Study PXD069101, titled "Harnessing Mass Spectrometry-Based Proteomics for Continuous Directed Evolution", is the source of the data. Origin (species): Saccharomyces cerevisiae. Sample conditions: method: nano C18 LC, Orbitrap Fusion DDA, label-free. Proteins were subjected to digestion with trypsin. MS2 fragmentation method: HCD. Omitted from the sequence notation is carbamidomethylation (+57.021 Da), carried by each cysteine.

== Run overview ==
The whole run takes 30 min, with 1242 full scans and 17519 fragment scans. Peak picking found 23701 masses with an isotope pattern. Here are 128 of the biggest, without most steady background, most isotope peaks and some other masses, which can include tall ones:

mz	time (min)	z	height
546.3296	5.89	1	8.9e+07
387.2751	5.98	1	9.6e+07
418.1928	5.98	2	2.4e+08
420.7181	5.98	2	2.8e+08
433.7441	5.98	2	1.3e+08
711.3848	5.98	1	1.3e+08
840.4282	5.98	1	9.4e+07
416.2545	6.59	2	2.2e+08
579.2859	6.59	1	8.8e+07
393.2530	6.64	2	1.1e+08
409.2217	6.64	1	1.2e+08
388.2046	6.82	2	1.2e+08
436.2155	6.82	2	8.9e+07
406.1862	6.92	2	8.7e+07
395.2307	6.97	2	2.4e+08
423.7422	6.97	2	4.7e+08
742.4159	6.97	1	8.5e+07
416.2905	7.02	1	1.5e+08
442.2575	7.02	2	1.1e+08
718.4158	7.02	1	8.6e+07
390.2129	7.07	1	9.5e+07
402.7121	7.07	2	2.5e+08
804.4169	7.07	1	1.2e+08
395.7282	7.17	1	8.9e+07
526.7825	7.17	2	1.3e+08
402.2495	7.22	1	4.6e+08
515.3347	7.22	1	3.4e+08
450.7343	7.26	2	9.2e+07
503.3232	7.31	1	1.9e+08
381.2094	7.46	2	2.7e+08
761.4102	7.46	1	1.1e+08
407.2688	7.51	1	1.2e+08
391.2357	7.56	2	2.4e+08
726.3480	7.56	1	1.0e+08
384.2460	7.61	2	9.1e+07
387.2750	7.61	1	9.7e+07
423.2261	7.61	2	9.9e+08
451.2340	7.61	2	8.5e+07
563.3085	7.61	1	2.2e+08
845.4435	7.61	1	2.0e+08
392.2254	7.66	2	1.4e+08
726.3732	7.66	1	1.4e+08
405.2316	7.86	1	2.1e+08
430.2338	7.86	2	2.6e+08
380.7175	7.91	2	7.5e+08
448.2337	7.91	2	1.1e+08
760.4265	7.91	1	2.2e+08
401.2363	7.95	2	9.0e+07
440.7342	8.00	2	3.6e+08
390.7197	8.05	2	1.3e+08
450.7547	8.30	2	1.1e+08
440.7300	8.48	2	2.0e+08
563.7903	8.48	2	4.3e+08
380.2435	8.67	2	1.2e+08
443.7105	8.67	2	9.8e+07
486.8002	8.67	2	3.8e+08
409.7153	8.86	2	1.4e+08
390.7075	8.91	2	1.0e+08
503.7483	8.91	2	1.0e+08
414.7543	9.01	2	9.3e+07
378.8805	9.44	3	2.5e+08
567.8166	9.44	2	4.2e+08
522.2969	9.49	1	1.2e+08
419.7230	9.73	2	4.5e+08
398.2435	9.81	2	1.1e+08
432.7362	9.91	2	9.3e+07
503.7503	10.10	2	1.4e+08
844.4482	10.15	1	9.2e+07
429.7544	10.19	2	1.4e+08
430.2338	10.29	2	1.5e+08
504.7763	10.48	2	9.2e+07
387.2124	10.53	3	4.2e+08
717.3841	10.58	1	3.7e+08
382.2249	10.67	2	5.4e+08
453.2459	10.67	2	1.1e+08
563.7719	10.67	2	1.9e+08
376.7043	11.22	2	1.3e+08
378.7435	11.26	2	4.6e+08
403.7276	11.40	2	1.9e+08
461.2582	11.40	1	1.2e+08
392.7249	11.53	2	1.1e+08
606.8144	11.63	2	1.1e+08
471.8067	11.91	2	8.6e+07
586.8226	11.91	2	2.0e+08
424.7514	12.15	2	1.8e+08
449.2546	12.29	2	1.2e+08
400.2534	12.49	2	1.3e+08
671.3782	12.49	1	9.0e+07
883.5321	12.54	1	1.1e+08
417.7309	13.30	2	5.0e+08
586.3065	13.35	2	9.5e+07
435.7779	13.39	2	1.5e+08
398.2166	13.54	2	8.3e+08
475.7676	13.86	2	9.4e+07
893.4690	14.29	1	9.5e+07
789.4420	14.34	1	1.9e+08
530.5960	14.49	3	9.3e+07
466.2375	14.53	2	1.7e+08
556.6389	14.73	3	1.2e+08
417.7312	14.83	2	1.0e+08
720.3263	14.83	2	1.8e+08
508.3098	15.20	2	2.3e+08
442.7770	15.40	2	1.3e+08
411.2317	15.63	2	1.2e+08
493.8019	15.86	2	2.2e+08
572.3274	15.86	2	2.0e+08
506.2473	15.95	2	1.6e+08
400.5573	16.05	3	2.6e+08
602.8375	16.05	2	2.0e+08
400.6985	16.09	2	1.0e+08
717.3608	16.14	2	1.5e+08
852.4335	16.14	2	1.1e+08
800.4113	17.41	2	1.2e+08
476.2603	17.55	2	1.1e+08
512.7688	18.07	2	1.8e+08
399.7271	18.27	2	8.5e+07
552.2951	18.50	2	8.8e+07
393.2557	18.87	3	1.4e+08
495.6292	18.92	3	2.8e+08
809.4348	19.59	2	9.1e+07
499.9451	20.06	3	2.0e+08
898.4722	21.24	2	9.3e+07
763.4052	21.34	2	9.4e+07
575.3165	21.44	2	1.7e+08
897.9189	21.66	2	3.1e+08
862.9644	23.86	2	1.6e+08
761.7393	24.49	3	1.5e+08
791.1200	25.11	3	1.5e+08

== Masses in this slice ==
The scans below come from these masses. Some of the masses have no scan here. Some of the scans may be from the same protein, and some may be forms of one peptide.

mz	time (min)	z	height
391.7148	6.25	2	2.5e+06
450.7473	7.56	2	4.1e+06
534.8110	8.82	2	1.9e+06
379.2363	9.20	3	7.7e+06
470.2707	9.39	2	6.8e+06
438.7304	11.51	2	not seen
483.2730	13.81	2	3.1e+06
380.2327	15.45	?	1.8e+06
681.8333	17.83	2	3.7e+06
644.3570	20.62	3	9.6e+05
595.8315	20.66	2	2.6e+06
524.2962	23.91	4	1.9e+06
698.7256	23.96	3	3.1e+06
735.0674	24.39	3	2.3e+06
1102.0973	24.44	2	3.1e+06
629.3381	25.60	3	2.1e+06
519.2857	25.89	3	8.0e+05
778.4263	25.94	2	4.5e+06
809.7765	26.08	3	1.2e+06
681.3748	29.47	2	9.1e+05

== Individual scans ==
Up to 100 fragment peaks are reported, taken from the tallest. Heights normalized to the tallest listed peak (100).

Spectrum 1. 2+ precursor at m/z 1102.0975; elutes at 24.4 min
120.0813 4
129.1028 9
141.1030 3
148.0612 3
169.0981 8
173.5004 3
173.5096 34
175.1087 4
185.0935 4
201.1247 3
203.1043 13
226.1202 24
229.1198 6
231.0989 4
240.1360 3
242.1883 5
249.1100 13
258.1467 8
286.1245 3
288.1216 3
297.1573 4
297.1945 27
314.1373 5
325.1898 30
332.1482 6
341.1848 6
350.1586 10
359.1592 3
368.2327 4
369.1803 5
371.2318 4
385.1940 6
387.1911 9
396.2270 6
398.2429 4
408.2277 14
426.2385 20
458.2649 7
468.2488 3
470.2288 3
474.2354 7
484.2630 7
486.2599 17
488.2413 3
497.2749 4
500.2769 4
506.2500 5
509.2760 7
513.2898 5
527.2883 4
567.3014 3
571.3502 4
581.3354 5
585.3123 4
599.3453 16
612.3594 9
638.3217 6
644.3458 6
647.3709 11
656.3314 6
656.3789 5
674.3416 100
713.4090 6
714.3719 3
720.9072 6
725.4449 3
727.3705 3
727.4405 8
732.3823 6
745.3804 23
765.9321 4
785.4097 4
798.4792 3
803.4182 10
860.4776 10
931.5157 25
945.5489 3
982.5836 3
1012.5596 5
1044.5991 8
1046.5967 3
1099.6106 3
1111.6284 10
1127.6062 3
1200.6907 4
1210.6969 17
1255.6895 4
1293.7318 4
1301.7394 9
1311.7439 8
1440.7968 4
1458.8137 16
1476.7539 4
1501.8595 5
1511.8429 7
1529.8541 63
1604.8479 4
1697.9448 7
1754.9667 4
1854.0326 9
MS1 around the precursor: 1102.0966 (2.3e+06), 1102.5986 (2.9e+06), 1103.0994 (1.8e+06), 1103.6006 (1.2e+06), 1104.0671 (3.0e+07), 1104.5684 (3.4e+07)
Explained peaks:
* 148.0612 = y1
* 249.1100 = y2
* 350.1586 = y3
* 506.2500 = y5
* 674.3416 = y7
* 745.3804 = y8
* 1476.7539 = y15
* 1604.8479 = y16
* 229.1198 = b2
* 387.1911 = b4
* 486.2599 = b5
* 599.3453 = b6
* 727.4405 = b7
* 1012.5596 = b10
* 1111.6284 = b11
* 1210.6969 = b12
* 1311.7439 = b13
* 656.3789 = b13^2+
* 1458.8137 = b14
* 1529.8541 = b15
* 1697.9448 = b17
* 1754.9667 = b18
* 1854.0326 = b19
* 231.0989 = y2-18
* 332.1482 = y3-18
* 488.2413 = y5-18
* 656.3314 = y7-18
* 727.3705 = y8-18
* 369.1803 = b4-18
* 468.2488 = b5-18
* 581.3354 = b6-18
* 1293.7318 = b13-18
* 647.3709 = b13-18^2+
* 1440.7968 = b14-18
* 720.9072 = b14-18^2+
* 1511.8429 = b15-18
* 201.1247 = a2
* 458.2649 = a5
* 571.3502 = a6
* 1501.8595 = a15
* 141.1030 = int(AP-28)
* 169.0981 = int(AP)
* 175.1087 = int(TT-28)
* 185.0935 = int(TT-18)
* 203.1043 = int(TT)
* 226.1202 = int(PAG)
* 240.1360 = int(APA)
* 242.1883 = int(IK)
* 258.1467 = int(TGV)
* 286.1245 = int(PGM)
* 288.1216 = int(ETG)
* 297.1573 = int(APAG)
* 325.1898 = int(PAGV)
* 371.2318 = int(TGVI)
* 385.1940 = int(PGMV)
* 426.2385 = int(PAGVT)
* 484.2630 = int(PGMVV)
* 527.2883 = int(PAGVTT)
* 585.3123 = int(PGMVVT)
* 120.0813 = F immonium
Peptide call: VETGVIKPGMVVTFAPAGVTTE (0.99)

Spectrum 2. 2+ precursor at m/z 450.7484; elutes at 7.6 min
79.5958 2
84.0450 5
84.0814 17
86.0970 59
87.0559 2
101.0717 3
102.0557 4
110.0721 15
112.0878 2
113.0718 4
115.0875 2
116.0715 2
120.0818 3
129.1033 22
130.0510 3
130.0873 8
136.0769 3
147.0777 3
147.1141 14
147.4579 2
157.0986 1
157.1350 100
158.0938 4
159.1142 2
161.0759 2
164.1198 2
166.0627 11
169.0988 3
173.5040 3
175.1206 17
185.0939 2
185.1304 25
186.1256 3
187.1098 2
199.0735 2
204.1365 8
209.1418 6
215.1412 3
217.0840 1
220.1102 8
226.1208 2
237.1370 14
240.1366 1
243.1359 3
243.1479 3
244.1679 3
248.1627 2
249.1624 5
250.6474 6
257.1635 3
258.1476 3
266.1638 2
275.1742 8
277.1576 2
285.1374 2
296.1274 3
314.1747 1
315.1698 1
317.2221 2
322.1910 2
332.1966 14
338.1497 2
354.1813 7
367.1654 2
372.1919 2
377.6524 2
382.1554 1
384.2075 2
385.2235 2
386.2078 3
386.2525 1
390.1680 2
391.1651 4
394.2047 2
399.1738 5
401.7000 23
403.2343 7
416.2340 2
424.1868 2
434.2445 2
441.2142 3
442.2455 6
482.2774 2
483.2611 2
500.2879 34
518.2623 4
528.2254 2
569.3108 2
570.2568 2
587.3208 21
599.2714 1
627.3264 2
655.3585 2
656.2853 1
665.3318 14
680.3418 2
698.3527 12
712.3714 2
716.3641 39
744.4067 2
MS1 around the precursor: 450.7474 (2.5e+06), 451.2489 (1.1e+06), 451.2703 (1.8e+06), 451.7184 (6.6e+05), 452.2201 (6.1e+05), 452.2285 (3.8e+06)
Explained peaks:
* 147.1141 = y1
* 275.1742 = y2
* 332.1966 = y3
* 403.2343 = y4
* 500.2879 = y5
* 250.6474 = y5^2+
* 587.3208 = y6
* 716.3641 = y7
* 185.1304 = b2
* 314.1747 = b3
* 129.1033 = y1-18
* 130.0873 = y1-17
* 257.1635 = y2-18
* 258.1476 = y2-17
* 315.1698 = y3-17
* 385.2235 = y4-18
* 386.2078 = y4-17
* 483.2611 = y5-17
* 569.3108 = y6-18
* 698.3527 = y7-18
* 157.1350 = a2
* 157.0986 = int(SP-28)
* 169.0988 = int(PA)
* 185.0939 = int(SP)
* 199.0735 = int(ES-18)
* 215.1412 = int(IE-28)
* 217.0840 = int(ES)
* 226.1208 = int(PAG)
* 243.1359 = int(IE)
* 354.1813 = int(PAGQ)
* 84.0450 = E-18 immonium
* 84.0814 = K-17 immonium
* 86.0970 = L/I immonium
* 101.0717 = Q immonium
* 102.0557 = E immonium
Peptide call: AIESPAGQK (0.99)

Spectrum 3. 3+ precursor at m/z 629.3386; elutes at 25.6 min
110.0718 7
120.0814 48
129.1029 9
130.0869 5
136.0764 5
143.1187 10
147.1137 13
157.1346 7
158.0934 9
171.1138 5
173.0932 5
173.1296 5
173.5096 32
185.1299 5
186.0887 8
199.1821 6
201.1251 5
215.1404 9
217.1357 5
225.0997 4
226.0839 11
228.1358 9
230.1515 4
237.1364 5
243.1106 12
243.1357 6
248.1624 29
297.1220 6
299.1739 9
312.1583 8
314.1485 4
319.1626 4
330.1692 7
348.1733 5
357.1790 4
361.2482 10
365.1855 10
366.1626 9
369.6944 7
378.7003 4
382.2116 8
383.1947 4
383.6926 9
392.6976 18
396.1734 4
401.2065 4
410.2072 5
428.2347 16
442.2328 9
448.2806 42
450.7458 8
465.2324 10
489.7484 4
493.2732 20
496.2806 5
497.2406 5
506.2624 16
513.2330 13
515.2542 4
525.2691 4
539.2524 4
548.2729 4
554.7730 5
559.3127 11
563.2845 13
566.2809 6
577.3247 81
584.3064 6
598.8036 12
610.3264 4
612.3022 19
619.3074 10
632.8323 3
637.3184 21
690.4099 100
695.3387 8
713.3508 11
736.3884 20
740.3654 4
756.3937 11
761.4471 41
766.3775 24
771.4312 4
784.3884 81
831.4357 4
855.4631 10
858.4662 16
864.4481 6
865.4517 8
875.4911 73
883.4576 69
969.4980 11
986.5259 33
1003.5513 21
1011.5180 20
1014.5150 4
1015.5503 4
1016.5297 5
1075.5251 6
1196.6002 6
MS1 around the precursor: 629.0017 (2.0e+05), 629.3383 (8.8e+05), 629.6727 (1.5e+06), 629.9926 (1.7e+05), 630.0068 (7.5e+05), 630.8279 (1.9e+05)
Explained peaks:
* 147.1137 = y1
* 248.1624 = y2
* 361.2482 = y3
* 448.2806 = y4
* 577.3247 = y5
* 690.4099 = y6
* 761.4471 = y7
* 875.4911 = y8
* 1003.5513 = y9
* 513.2330 = b4
* 612.3022 = b5
* 713.3508 = b6
* 357.1790 = b6^2+
* 784.3884 = b7
* 392.6976 = b7^2+
* 883.4576 = b8
* 442.2328 = b8^2+
* 1011.5180 = b9
* 506.2624 = b9^2+
* 563.2845 = b10^2+
* 1196.6002 = b11
* 598.8036 = b11^2+
* 129.1029 = y1-18
* 130.0869 = y1-17
* 230.1515 = y2-18
* 559.3127 = y5-18
* 858.4662 = y8-17
* 986.5259 = y9-17
* 493.2732 = y9-18^2+
* 695.3387 = b6-18
* 766.3775 = b7-18
* 383.6926 = b7-18^2+
* 865.4517 = b8-18
* 554.7730 = b10-17^2+
* 217.1357 = a2
* 348.1733 = a3
* 584.3064 = a5
* 756.3937 = a7
* 855.4631 = a8
* 143.1187 = int(AV-28)
* 157.1346 = int(AI-28)
* 158.0934 = int(NA-28)
* 171.1138 = int(AV)
* 173.0932 = int(TA)
* 173.1296 = int(VT-28)
* 185.1299 = int(AI)
* 186.0887 = int(NA)
* 201.1251 = int(VT)
* 215.1404 = int(IT)
* 228.1358 = int(VQ)
* 237.1364 = int(HV)
* 243.1106 = int(QN)
* 243.1357 = int(IE)
* 299.1739 = int(AVQ)
* 312.1583 = int(IES-18)
* 314.1485 = int(QNA)
* 330.1692 = int(IES)
* 366.1626 = int(PMH)
* 401.2065 = int(AIES)
* 465.2324 = int(PMHV)
* 566.2809 = int(PMHVT)
* 637.3184 = int(PMHVTA)
* 110.0718 = H immonium
* 120.0814 = F immonium
Peptide call: FPMHVTAVQNAIESITK (0.99)

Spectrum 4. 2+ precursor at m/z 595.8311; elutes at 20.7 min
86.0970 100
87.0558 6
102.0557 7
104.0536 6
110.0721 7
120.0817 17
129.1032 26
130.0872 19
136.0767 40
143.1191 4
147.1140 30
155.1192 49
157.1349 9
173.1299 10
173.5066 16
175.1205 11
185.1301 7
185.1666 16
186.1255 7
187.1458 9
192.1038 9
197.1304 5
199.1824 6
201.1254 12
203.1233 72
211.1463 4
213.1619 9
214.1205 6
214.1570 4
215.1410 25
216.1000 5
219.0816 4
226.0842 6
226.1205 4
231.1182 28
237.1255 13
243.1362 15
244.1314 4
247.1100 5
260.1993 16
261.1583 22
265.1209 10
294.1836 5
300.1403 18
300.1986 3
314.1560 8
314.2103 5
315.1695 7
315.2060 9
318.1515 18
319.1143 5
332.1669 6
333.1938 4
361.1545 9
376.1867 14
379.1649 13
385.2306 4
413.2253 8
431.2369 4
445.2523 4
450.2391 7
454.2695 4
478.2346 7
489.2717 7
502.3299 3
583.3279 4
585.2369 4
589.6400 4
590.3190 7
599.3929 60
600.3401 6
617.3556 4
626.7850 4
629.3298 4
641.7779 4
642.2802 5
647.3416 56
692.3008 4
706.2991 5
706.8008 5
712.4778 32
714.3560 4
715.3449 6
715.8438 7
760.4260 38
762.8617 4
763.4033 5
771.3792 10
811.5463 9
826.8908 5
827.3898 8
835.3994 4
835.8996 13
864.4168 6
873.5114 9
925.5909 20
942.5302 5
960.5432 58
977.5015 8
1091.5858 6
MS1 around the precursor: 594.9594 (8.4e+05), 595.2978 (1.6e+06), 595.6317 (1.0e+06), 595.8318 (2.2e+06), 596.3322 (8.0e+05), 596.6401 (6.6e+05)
Explained peaks:
* 147.1140 = y1
* 261.1583 = y2
* 376.1867 = y3
* 489.2717 = y4
* 590.3190 = y5
* 647.3416 = y6
* 760.4260 = y7
* 873.5114 = y8
* 960.5432 = y9
* 1091.5858 = y10
* 231.1182 = b2
* 318.1515 = b3
* 431.2369 = b4
* 129.1032 = y1-18
* 130.0872 = y1-17
* 244.1314 = y2-17
* 629.3298 = y6-18
* 315.1695 = y6-18^2+
* 942.5302 = y9-18
* 300.1403 = b3-18
* 413.2253 = b4-18
* 583.3279 = b6-18
* 203.1233 = a2
* 173.1299 = int(SL-28)
* 187.1458 = int(TI-28)
* 197.1304 = int(TI-18)
* 201.1254 = int(SL)
* 215.1410 = int(TI)
* 219.0816 = int(MS)
* 314.1560 = int(MSL-18)
* 314.2103 = int(SLL)
* 332.1669 = int(MSL)
* 445.2523 = int(MSLL)
* 86.0970 = L/I immonium
* 87.0558 = N immonium
* 104.0536 = M immonium
Peptide call: VMSLLGTIDNK (0.99)

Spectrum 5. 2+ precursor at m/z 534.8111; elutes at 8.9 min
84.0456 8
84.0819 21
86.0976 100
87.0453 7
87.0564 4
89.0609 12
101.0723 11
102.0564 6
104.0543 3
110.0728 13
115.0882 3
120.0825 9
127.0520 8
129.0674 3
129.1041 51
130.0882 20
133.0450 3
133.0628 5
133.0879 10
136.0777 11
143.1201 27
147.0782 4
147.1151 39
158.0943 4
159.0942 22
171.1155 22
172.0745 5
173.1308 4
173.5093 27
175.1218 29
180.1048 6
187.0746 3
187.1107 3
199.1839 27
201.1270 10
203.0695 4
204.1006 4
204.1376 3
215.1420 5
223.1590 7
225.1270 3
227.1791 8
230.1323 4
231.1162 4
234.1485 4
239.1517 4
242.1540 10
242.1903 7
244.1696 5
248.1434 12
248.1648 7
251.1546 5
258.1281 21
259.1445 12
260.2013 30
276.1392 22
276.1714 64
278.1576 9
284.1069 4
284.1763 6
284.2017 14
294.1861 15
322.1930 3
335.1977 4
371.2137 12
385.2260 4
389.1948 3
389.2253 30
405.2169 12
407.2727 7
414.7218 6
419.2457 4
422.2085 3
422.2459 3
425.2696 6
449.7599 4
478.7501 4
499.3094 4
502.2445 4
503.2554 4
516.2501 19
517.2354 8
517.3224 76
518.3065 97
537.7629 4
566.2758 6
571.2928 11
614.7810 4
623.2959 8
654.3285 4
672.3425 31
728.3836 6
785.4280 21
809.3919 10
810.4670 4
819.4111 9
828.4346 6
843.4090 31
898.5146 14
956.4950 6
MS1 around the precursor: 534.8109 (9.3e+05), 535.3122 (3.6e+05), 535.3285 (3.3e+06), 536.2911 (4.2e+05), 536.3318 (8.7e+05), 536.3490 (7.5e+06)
Explained peaks:
* 147.1151 = y1
* 284.1763 = y2
* 385.2260 = y3
* 571.2928 = y5
* 672.3425 = y6
* 785.4280 = y7
* 898.5146 = y8
* 449.7599 = y8^2+
* 171.1155 = b2
* 284.2017 = b3
* 129.1041 = y1-18
* 130.0882 = y1-17
* 654.3285 = y6-18
* 143.1201 = a2
* 84.0456 = E-18 immonium
* 84.0819 = K-17 immonium
* 86.0976 = L/I immonium
* 102.0564 = E immonium
* 110.0728 = H immonium
Peptide call: AVILTGETHK (0.99)

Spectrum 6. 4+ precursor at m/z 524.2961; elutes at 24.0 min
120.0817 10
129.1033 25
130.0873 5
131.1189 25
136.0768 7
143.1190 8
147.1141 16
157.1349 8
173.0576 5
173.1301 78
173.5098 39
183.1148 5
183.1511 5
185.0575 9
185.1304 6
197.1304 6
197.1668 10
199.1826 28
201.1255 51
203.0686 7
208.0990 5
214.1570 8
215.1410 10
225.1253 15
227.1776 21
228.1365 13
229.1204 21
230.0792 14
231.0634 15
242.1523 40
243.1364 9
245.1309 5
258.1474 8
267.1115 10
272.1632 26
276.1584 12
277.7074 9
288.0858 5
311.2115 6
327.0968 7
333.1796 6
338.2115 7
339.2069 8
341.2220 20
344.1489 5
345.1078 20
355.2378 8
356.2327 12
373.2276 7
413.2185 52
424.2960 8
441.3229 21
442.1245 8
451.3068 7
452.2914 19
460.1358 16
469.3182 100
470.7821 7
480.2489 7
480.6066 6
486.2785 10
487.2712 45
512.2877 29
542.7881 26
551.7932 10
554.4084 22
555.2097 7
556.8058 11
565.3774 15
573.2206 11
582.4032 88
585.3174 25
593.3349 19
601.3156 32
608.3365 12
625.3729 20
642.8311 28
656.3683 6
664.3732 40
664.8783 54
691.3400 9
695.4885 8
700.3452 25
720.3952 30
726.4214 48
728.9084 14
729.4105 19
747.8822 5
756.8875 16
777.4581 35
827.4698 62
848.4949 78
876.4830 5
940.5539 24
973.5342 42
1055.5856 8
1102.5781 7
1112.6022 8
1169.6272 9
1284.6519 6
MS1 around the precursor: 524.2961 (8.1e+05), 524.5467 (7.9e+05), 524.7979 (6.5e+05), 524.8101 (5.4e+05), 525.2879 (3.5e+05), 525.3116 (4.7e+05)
Explained peaks:
* 147.1141 = y1
* 276.1584 = y2
* 413.2185 = y3
* 512.2877 = y4
* 625.3729 = y5
* 726.4214 = y6
* 827.4698 = y7
* 940.5539 = y8
* 470.7821 = y8^2+
* 1055.5856 = y9
* 1112.6022 = y10
* 556.8058 = y10^2+
* 1169.6272 = y11
* 585.3174 = y11^2+
* 1284.6519 = y12
* 642.8311 = y12^2+
* 700.3452 = y13^2+
* 756.8875 = y14^2+
* 356.2327 = b3
* 469.3182 = b4
* 582.4032 = b5
* 695.4885 = b6
* 129.1033 = y1-18
* 130.0873 = y1-17
* 258.1474 = y2-18
* 691.3400 = y13-18^2+
* 747.8822 = y14-18^2+
* 339.2069 = b3-17
* 451.3068 = b4-18
* 452.2914 = b4-17
* 565.3774 = b5-17
* 441.3229 = a4
* 554.4084 = a5
* 230.0792 = int(DGG)
* 288.0858 = int(DDG)
* 341.2220 = int(LNL)
* 344.1489 = int(LDD)
* 345.1078 = int(DDGG)
Peptide call: KLNLILDDGGDLTTLVHEK (0.99)

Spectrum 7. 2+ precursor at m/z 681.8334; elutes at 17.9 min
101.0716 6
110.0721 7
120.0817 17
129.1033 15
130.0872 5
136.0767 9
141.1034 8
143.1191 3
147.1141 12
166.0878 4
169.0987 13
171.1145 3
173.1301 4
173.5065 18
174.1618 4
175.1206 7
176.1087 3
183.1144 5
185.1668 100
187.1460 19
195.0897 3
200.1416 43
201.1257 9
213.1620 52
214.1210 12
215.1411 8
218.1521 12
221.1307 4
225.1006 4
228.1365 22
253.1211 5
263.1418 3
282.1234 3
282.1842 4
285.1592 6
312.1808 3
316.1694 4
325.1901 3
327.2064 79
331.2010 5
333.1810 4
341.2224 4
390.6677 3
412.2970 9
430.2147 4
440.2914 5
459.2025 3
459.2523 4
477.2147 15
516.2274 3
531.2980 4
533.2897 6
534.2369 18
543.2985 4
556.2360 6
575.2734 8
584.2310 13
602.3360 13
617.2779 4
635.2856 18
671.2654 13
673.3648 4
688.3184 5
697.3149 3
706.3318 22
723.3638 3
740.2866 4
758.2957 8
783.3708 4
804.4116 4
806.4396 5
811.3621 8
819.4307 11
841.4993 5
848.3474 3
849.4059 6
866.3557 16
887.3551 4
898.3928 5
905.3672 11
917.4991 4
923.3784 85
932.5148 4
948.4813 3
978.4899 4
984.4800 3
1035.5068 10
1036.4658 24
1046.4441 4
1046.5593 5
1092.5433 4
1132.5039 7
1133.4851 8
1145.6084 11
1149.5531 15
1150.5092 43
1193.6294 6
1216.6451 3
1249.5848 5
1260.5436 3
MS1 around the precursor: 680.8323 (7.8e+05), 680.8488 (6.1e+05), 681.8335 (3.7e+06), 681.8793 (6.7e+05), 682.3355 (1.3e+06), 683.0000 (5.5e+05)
Explained peaks:
* 166.0878 = y1
* 253.1211 = y2
* 477.2147 = y4
* 534.2369 = y5
* 635.2856 = y6
* 866.3557 = y8
* 923.3784 = y9
* 1036.4658 = y10
* 1150.5092 = y11
* 1249.5848 = y12
* 213.1620 = b2
* 327.2064 = b3
* 440.2914 = b4
* 459.2025 = y4-18
* 516.2274 = y5-18
* 617.2779 = y6-18
* 688.3184 = y7-18
* 848.3474 = y8-18
* 905.3672 = y9-18
* 1132.5039 = y11-18
* 1133.4851 = y11-17
* 1092.5433 = b11-18
* 185.1668 = a2
* 412.2970 = a4
* 143.1191 = int(LG-28)
* 171.1145 = int(LG)
* 195.0897 = int(GH)
* 200.1416 = int(NL-28)
* 214.1210 = int(VN)
* 225.1006 = int(HS)
* 228.1365 = int(NL)
* 282.1234 = int(GHS)
* 285.1592 = int(NLG)
* 110.0721 = H immonium
* 120.0817 = F immonium
Peptide call: LVNLGCATGHSSF (0.99)

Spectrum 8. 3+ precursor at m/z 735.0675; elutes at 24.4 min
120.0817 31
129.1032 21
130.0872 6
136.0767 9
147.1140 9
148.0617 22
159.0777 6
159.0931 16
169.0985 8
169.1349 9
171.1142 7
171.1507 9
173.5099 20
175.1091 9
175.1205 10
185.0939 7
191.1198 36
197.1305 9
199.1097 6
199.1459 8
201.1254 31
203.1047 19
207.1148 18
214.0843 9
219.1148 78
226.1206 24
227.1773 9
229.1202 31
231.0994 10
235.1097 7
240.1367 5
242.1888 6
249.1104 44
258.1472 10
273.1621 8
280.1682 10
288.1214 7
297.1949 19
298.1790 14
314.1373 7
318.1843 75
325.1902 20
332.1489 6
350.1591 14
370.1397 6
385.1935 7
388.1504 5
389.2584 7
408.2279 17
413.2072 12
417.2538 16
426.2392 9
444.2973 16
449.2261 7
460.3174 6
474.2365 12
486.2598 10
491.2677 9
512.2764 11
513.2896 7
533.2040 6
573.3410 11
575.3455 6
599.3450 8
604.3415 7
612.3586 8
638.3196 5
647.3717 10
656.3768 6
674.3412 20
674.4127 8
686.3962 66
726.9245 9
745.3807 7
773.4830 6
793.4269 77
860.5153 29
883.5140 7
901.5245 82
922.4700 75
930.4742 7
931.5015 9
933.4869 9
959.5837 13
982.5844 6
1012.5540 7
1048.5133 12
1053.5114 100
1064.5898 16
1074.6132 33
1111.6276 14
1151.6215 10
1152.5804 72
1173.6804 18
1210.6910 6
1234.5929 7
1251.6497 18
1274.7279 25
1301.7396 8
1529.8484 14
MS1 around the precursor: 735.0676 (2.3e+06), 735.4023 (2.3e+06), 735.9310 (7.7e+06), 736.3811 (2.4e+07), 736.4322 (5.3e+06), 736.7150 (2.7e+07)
The same neutral mass as scan 1, in a different charge state and at about the same time. The peaks in common include scan 1's b12, b13^2+, b15, y1, y2, y3, y7 and y8.
Explained peaks:
* 148.0617 = y1
* 249.1104 = y2
* 350.1591 = y3
* 449.2261 = y4
* 674.3412 = y7
* 745.3807 = y8
* 229.1202 = b2
* 486.2598 = b5
* 599.3450 = b6
* 1012.5540 = b10
* 1111.6276 = b11
* 1210.6910 = b12
* 656.3768 = b13^2+
* 1529.8484 = b15
* 231.0994 = y2-18
* 332.1489 = y3-18
* 647.3717 = b13-18^2+
* 201.1254 = a2
* 120.0817 = F immonium
Peptide call: VETGVIKPGMVVTFAPAGVTTE (0.99)

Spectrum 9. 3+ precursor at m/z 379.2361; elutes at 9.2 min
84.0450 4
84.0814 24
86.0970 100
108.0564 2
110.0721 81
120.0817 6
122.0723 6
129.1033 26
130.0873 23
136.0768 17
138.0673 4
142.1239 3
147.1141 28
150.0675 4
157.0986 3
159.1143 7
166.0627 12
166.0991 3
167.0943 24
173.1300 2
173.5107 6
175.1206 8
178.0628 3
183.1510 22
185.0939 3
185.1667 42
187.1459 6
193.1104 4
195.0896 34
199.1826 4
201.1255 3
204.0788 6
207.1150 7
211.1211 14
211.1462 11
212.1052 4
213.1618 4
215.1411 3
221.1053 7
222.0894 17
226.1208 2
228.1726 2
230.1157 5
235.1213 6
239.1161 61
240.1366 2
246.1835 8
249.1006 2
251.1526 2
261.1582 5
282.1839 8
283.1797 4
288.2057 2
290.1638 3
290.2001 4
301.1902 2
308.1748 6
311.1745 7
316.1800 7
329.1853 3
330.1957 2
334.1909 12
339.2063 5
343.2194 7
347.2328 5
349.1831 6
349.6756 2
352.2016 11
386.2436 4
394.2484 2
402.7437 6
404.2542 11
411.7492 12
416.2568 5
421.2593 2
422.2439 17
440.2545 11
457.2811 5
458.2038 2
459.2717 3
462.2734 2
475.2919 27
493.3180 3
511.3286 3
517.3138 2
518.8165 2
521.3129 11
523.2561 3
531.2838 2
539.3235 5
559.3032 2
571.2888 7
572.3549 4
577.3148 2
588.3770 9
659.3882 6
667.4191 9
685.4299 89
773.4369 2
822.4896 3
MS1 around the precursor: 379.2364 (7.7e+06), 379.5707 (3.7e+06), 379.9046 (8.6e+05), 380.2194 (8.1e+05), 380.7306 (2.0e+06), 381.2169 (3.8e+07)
Explained peaks:
* 147.1141 = y1
* 246.1835 = y2
* 347.2328 = y3
* 404.2542 = y4
* 475.2919 = y5
* 588.3770 = y6
* 685.4299 = y7
* 343.2194 = y7^2+
* 822.4896 = y8
* 411.7492 = y8^2+
* 462.2734 = y9^2+
* 518.8165 = y10^2+
* 213.1618 = b2
* 129.1033 = y1-18
* 130.0873 = y1-17
* 228.1726 = y2-18
* 386.2436 = y4-18
* 457.2811 = y5-18
* 667.4191 = y7-18
* 402.7437 = y8-18^2+
* 185.1667 = a2
* 173.1300 = int(TV-28)
* 183.1510 = int(PI-28)
* 187.1459 = int(IT-28)
* 201.1255 = int(TV)
* 211.1211 = int(TH-28)
* 211.1462 = int(PI)
* 212.1052 = int(AGT-18)
* 215.1411 = int(IT)
* 221.1053 = int(TH-18)
* 230.1157 = int(AGT)
* 235.1213 = int(HP)
* 239.1161 = int(TH)
* 282.1839 = int(PIA)
* 329.1853 = int(AGTV)
* 334.1909 = int(ITH-18)
* 339.2063 = int(PIAG)
* 352.2016 = int(ITH)
* 440.2545 = int(PIAGT)
* 539.3235 = int(PIAGTV)
* 84.0814 = K-17 immonium
* 86.0970 = L/I immonium
* 110.0721 = H immonium
Peptide call: VITHPIAGTVK (0.99)

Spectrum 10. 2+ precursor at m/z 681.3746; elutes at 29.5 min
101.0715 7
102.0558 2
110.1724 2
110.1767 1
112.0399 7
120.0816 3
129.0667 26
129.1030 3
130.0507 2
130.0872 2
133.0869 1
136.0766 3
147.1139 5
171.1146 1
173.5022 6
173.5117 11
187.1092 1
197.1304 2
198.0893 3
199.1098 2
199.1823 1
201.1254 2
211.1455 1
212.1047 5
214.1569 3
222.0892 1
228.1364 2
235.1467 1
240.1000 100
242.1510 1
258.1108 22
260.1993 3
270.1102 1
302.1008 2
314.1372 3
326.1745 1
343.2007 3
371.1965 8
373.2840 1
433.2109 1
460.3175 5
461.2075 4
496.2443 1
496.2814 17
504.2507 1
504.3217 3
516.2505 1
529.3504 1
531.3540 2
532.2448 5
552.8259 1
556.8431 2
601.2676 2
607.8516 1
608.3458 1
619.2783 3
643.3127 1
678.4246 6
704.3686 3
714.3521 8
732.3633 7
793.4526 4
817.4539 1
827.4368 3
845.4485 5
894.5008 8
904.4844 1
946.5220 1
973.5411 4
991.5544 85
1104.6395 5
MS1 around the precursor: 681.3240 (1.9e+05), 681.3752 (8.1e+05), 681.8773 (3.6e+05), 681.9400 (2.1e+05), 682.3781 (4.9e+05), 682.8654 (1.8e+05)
Explained peaks:
* 147.1139 = y1
* 260.1993 = y2
* 373.2840 = y3
* 460.3175 = y4
* 531.3540 = y5
* 678.4246 = y6
* 793.4526 = y7
* 894.5008 = y8
* 991.5544 = y9
* 496.2814 = y9^2+
* 1104.6395 = y10
* 552.8259 = y10^2+
* 130.0507 = b1
* 258.1108 = b2
* 371.1965 = b3
* 129.1030 = y1-18
* 130.0872 = y1-17
* 973.5411 = y9-18
* 607.8516 = y11-18^2+
* 608.3458 = y11-17^2+
* 240.1000 = b2-18
* 102.0558 = a1
* 343.2007 = a3
* 171.1146 = int(PT-28)
* 199.1098 = int(PT)
* 201.1254 = int(SL)
* 211.1455 = int(LP)
* 214.1569 = int(QL-28)
* 242.1510 = int(QL)
* 314.1372 = int(PTD)
* 461.2075 = int(PTDF)
* 532.2448 = int(PTDFA)
* 619.2783 = int(PTDFAS)
* 101.0715 = Q immonium
* 120.0816 = F immonium
Peptide call: [Acetyl]-SQLPTDFASLIK (0.99)

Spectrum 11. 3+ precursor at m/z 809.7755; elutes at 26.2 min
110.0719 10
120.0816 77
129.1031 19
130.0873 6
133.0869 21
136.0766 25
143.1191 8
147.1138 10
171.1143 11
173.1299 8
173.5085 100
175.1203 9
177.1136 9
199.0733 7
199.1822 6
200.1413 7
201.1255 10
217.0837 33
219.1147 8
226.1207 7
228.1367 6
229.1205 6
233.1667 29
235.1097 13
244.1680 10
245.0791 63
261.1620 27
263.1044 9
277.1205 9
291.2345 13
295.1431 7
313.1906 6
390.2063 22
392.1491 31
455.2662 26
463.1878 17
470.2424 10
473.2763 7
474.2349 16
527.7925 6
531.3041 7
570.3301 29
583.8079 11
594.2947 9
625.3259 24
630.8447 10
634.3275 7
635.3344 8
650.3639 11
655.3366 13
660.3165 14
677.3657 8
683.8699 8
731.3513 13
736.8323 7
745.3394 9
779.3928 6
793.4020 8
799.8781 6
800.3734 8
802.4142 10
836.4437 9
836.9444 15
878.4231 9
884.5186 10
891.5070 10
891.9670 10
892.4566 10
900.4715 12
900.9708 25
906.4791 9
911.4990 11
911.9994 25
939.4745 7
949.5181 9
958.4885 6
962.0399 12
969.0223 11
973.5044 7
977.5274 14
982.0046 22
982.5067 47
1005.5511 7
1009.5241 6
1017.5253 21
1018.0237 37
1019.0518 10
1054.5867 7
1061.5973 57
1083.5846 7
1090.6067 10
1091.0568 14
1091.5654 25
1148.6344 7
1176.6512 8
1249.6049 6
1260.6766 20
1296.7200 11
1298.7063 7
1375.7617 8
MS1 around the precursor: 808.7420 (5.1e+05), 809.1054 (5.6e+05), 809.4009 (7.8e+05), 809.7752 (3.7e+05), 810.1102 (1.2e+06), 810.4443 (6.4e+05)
Explained peaks:
* 147.1138 = y1
* 1061.5973 = y9
* 531.3041 = y9^2+
* 1375.7617 = y12
* 962.0399 = y17^2+
* 263.1044 = b2
* 802.4142 = b7
* 939.4745 = b8
* 470.2424 = b8^2+
* 583.8079 = b10^2+
* 634.3275 = b11^2+
* 683.8699 = b12^2+
* 129.1031 = y1-18
* 130.0873 = y1-17
* 625.3259 = b11-18^2+
* 235.1097 = a2
* 110.0719 = H immonium
* 120.0816 = F immonium
Peptide call: DFNKPVTHINTVPIESLDFLK (0.90)

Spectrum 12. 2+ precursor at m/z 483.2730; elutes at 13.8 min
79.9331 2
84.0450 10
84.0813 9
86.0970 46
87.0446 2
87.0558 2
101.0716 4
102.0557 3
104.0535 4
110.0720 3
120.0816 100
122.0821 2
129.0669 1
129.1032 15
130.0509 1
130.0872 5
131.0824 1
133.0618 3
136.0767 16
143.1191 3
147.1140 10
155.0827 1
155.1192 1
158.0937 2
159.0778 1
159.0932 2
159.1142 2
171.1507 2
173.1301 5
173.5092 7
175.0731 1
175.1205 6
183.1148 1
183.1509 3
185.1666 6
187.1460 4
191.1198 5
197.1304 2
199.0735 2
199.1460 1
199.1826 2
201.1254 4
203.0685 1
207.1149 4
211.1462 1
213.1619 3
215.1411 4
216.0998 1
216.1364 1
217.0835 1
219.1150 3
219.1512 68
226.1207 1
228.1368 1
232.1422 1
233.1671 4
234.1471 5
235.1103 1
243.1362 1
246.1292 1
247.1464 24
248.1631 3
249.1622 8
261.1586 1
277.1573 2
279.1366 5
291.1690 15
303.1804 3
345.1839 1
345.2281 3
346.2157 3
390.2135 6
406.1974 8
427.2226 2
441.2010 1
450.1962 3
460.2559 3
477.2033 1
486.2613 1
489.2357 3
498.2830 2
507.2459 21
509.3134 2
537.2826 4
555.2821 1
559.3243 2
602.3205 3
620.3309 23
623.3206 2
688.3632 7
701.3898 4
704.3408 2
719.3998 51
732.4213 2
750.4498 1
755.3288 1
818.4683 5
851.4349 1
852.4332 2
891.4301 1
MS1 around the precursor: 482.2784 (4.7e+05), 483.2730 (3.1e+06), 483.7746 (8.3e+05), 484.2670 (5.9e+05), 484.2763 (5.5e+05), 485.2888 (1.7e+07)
Explained peaks:
* 147.1140 = y1
* 234.1471 = y2
* 291.1690 = y3
* 406.1974 = y4
* 507.2459 = y5
* 620.3309 = y6
* 719.3998 = y7
* 818.4683 = y8
* 247.1464 = b2
* 346.2157 = b3
* 129.1032 = y1-18
* 130.0872 = y1-17
* 216.1364 = y2-18
* 489.2357 = y5-18
* 602.3205 = y6-18
* 701.3898 = y7-18
* 219.1512 = a2
* 171.1507 = int(VV-28)
* 185.1666 = int(VL-28)
* 187.1460 = int(LT-28)
* 197.1304 = int(LT-18)
* 199.0735 = int(TD-18)
* 199.1460 = int(VV)
* 213.1619 = int(VL)
* 215.1411 = int(LT)
* 217.0835 = int(TD)
* 84.0813 = K-17 immonium
* 86.0970 = L/I immonium
* 120.0816 = F immonium
Peptide call: FVVLTDGSK (0.99)

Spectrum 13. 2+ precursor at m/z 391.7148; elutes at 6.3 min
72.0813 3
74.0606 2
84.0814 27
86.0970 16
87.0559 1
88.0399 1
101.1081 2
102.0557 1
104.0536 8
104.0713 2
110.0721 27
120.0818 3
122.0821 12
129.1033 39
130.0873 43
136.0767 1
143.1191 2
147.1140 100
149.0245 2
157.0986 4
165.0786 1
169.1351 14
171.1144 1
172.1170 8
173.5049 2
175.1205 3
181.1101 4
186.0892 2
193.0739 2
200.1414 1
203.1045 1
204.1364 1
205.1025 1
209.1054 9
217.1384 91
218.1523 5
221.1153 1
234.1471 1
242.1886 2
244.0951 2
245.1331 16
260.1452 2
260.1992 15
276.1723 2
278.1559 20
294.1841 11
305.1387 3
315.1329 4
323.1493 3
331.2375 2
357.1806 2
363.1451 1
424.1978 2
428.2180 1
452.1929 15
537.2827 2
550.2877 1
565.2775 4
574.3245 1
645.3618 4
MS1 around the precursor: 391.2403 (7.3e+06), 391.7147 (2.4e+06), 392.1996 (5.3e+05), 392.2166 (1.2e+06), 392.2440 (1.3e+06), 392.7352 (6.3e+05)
Explained peaks:
* 147.1140 = y1
* 218.1523 = y2
* 331.2375 = y3
* 574.3245 = y5
* 645.3618 = y6
* 209.1054 = b2
* 323.1493 = b3
* 452.1929 = b4
* 565.2775 = b5
* 129.1033 = y1-18
* 130.0873 = y1-17
* 200.1414 = y2-18
* 305.1387 = b3-18
* 181.1101 = a2
* 424.1978 = a4
* 537.2827 = a5
* 186.0892 = int(AN)
* 244.0951 = int(NE)
* 315.1329 = int(ANE)
* 357.1806 = int(NEL)
* 428.2180 = int(ANEL)
* 84.0814 = K-17 immonium
* 86.0970 = L/I immonium
* 87.0559 = N immonium
* 101.1081 = K immonium
* 102.0557 = E immonium
* 110.0721 = H immonium
Peptide call: HANELAK (0.99)

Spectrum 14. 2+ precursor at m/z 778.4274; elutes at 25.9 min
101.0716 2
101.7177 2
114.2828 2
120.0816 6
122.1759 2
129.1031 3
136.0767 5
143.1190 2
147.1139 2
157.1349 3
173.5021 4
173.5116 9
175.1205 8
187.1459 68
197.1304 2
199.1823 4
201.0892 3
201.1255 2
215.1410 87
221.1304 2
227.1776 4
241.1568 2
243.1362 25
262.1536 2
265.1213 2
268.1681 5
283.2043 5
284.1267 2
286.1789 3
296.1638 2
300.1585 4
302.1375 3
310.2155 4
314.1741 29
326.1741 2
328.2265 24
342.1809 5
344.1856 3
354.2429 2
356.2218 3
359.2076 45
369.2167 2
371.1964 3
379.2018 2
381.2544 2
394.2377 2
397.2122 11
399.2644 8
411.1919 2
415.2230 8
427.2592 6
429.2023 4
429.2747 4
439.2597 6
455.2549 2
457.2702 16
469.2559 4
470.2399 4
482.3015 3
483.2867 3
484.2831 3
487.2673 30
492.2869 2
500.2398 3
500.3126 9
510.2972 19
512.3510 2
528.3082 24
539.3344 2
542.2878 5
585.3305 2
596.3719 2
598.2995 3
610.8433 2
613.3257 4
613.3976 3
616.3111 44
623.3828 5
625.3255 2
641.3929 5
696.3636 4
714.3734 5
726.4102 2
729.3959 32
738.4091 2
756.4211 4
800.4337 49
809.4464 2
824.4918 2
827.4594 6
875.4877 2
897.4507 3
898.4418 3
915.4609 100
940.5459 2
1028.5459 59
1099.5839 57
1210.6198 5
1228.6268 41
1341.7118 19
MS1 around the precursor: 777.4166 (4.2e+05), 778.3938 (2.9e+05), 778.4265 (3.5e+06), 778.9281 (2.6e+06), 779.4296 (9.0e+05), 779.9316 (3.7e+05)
Explained peaks:
* 175.1205 = y1
* 262.1536 = y2
* 359.2076 = y3
* 487.2673 = y4
* 616.3111 = y5
* 729.3959 = y6
* 800.4337 = y7
* 915.4609 = y8
* 1028.5459 = y9
* 1099.5839 = y10
* 1228.6268 = y11
* 1341.7118 = y12
* 215.1410 = b2
* 328.2265 = b3
* 457.2702 = b4
* 528.3082 = b5
* 641.3929 = b6
* 756.4211 = b7
* 827.4594 = b8
* 940.5459 = b9
* 342.1809 = y3-17
* 469.2559 = y4-18
* 470.2399 = y4-17
* 598.2995 = y5-18
* 897.4507 = y8-18
* 898.4418 = y8-17
* 1210.6198 = y11-18
* 197.1304 = b2-18
* 310.2155 = b3-18
* 439.2597 = b4-18
* 510.2972 = b5-18
* 623.3828 = b6-18
* 738.4091 = b7-18
* 809.4464 = b8-18
* 187.1459 = a2
* 429.2747 = a4
* 500.3126 = a5
* 613.3976 = a6
* 199.1823 = int(LL-28)
* 201.0892 = int(EA)
* 227.1776 = int(LL)
* 243.1362 = int(LE)
* 296.1638 = int(LEA-18)
* 300.1585 = int(AID)
* 314.1741 = int(LEA)
* 356.2218 = int(LLE)
* 371.1964 = int(IEQ)
* 427.2592 = int(LLEA)
* 429.2023 = int(EAID)
* 101.0716 = Q immonium
Peptide call: TLLEAIDAIEQPSR (0.99)

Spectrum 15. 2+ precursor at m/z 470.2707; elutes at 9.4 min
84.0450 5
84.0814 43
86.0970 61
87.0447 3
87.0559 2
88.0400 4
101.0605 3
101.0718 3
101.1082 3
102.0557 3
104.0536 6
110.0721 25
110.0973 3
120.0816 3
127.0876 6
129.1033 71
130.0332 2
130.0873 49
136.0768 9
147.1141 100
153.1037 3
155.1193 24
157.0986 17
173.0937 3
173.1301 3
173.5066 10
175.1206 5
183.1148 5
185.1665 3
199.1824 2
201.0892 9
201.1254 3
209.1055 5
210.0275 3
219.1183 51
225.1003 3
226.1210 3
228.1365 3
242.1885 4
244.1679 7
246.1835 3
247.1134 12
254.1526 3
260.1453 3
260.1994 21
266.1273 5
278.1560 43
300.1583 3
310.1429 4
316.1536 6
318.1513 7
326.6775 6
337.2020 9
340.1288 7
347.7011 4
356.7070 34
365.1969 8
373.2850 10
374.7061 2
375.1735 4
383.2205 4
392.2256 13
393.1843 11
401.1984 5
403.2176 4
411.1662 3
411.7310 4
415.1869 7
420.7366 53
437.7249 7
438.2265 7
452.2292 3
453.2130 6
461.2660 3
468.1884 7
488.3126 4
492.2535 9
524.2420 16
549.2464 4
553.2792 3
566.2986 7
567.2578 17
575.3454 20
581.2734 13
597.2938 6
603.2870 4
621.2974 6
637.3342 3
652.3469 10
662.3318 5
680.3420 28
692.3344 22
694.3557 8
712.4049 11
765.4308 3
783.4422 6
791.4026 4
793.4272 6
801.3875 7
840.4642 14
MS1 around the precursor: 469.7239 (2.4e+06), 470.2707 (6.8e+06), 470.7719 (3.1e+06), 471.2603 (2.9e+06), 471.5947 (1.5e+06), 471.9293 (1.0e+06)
Explained peaks:
* 147.1141 = y1
* 260.1994 = y2
* 373.2850 = y3
* 488.3126 = y4
* 575.3454 = y5
* 712.4049 = y6
* 356.7070 = y6^2+
* 783.4422 = y7
* 392.2256 = y7^2+
* 840.4642 = y8
* 420.7366 = y8^2+
* 157.0986 = b2
* 228.1365 = b3
* 365.1969 = b4
* 452.2292 = b5
* 567.2578 = b6
* 680.3420 = b7
* 793.4272 = b8
* 130.0873 = y1-17
* 242.1885 = y2-18
* 347.7011 = y6-18^2+
* 765.4308 = y7-18
* 383.2205 = y7-18^2+
* 411.7310 = y8-18^2+
* 549.2464 = b6-18
* 662.3318 = b7-18
* 129.1033 = a2
* 337.2020 = a4
* 652.3469 = a7
* 461.2660 = parent-18^2+
* 209.1055 = int(AH)
* 225.1003 = int(HS)
* 266.1273 = int(GAH)
* 316.1536 = int(SDL)
* 340.1288 = int(HSD)
* 411.1662 = int(AHSD)
* 453.2130 = int(HSDL)
* 84.0814 = K-17 immonium
* 86.0970 = L/I immonium
* 88.0400 = D immonium
* 101.1082 = K immonium
* 110.0721 = H immonium
Peptide call: VGAHSDLLK (0.99)

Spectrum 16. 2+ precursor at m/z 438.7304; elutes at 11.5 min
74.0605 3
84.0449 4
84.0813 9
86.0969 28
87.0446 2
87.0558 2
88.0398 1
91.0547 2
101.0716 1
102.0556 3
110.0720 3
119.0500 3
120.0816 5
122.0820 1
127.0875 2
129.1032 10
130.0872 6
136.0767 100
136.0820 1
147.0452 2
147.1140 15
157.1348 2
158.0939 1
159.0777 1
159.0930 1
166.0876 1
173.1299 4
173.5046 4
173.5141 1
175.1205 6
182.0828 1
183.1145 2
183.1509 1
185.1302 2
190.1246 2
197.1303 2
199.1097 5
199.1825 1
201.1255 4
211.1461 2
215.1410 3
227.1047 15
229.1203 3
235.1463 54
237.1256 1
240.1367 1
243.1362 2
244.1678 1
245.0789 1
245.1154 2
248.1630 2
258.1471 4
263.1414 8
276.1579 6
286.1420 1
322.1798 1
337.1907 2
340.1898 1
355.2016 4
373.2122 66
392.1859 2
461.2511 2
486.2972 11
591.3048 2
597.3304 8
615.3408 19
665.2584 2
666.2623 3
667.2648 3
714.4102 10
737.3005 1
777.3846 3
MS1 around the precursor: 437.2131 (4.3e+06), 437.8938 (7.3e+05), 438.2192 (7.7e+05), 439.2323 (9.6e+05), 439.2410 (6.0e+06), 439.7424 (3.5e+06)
Explained peaks:
* 147.1140 = y1
* 248.1630 = y2
* 591.3048 = y5
* 777.3846 = y6
* 129.1032 = y1-18
* 130.0872 = y1-17
* 74.0605 = T immonium
* 84.0449 = E-18 immonium
* 84.0813 = K-17 immonium
* 88.0398 = D immonium
* 102.0556 = E immonium
* 159.0930 = W immonium
Peptide call: VWDEVTK (0.90)

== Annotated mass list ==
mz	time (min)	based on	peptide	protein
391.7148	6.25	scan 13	HANELAK	YNL247W
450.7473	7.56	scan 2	AIESPAGQK	HBN1
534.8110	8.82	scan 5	AVILTGETHK	HBN1
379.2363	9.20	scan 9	VITHPIAGTVK	TRP2
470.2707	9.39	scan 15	VGAHSDLLK	RPL4A (or a close relative)
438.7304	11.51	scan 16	VWDEVTK	HBN1
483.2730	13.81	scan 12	FVVLTDGSK	SFH5
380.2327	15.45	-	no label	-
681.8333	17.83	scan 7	LVNLGCATGHSSF	SAH1
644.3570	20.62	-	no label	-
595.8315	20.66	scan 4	VMSLLGTIDNK	DCS1
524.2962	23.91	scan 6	KLNLILDDGGDLTTLVHEK	SAH1
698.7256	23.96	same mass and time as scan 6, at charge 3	KLNLILDDGGDLTTLVHEK	SAH1
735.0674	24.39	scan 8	VETGVIKPGMVVTFAPAGVTTE	TEF1
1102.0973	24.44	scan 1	VETGVIKPGMVVTFAPAGVTTE	TEF1
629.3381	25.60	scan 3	FPMHVTAVQNAIESITK	YNL247W
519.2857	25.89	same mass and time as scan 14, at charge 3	TLLEAIDAIEQPSR	TEF1
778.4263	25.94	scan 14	TLLEAIDAIEQPSR	TEF1
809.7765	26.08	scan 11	DFNKPVTHINTVPIESLDFLK	SPT16
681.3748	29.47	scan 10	[Acetyl]-SQLPTDFASLIK	DCS1

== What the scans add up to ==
- Scans 1, 8 and 14: 2 peptides of Elongation factor 1-alpha (TEF1, P02994). These scans cover residues 225-238 and 265-286 of its 458 residues.
- Scans 2, 5 and 16: 3 peptides of Putative nitroreductase HBN1 (HBN1, Q96VH4). These scans cover residues 55-64 and 66-81 of its 193 residues.
- Scans 3 and 13: 2 peptides of Cysteine--tRNA ligase (YNL247W, P53852). These scans cover residues 183-199 and 680-686 of its 767 residues.
- Scans 4 and 10: 2 peptides of m7GpppX diphosphatase (DCS1, Q06151). These scans cover residues 2-13 and 29-39 of its 350 residues.
- Scans 6 and 7: 2 peptides of Adenosylhomocysteinase (SAH1, P39954). These scans cover residues 127-145 and 347-359 of its 449 residues.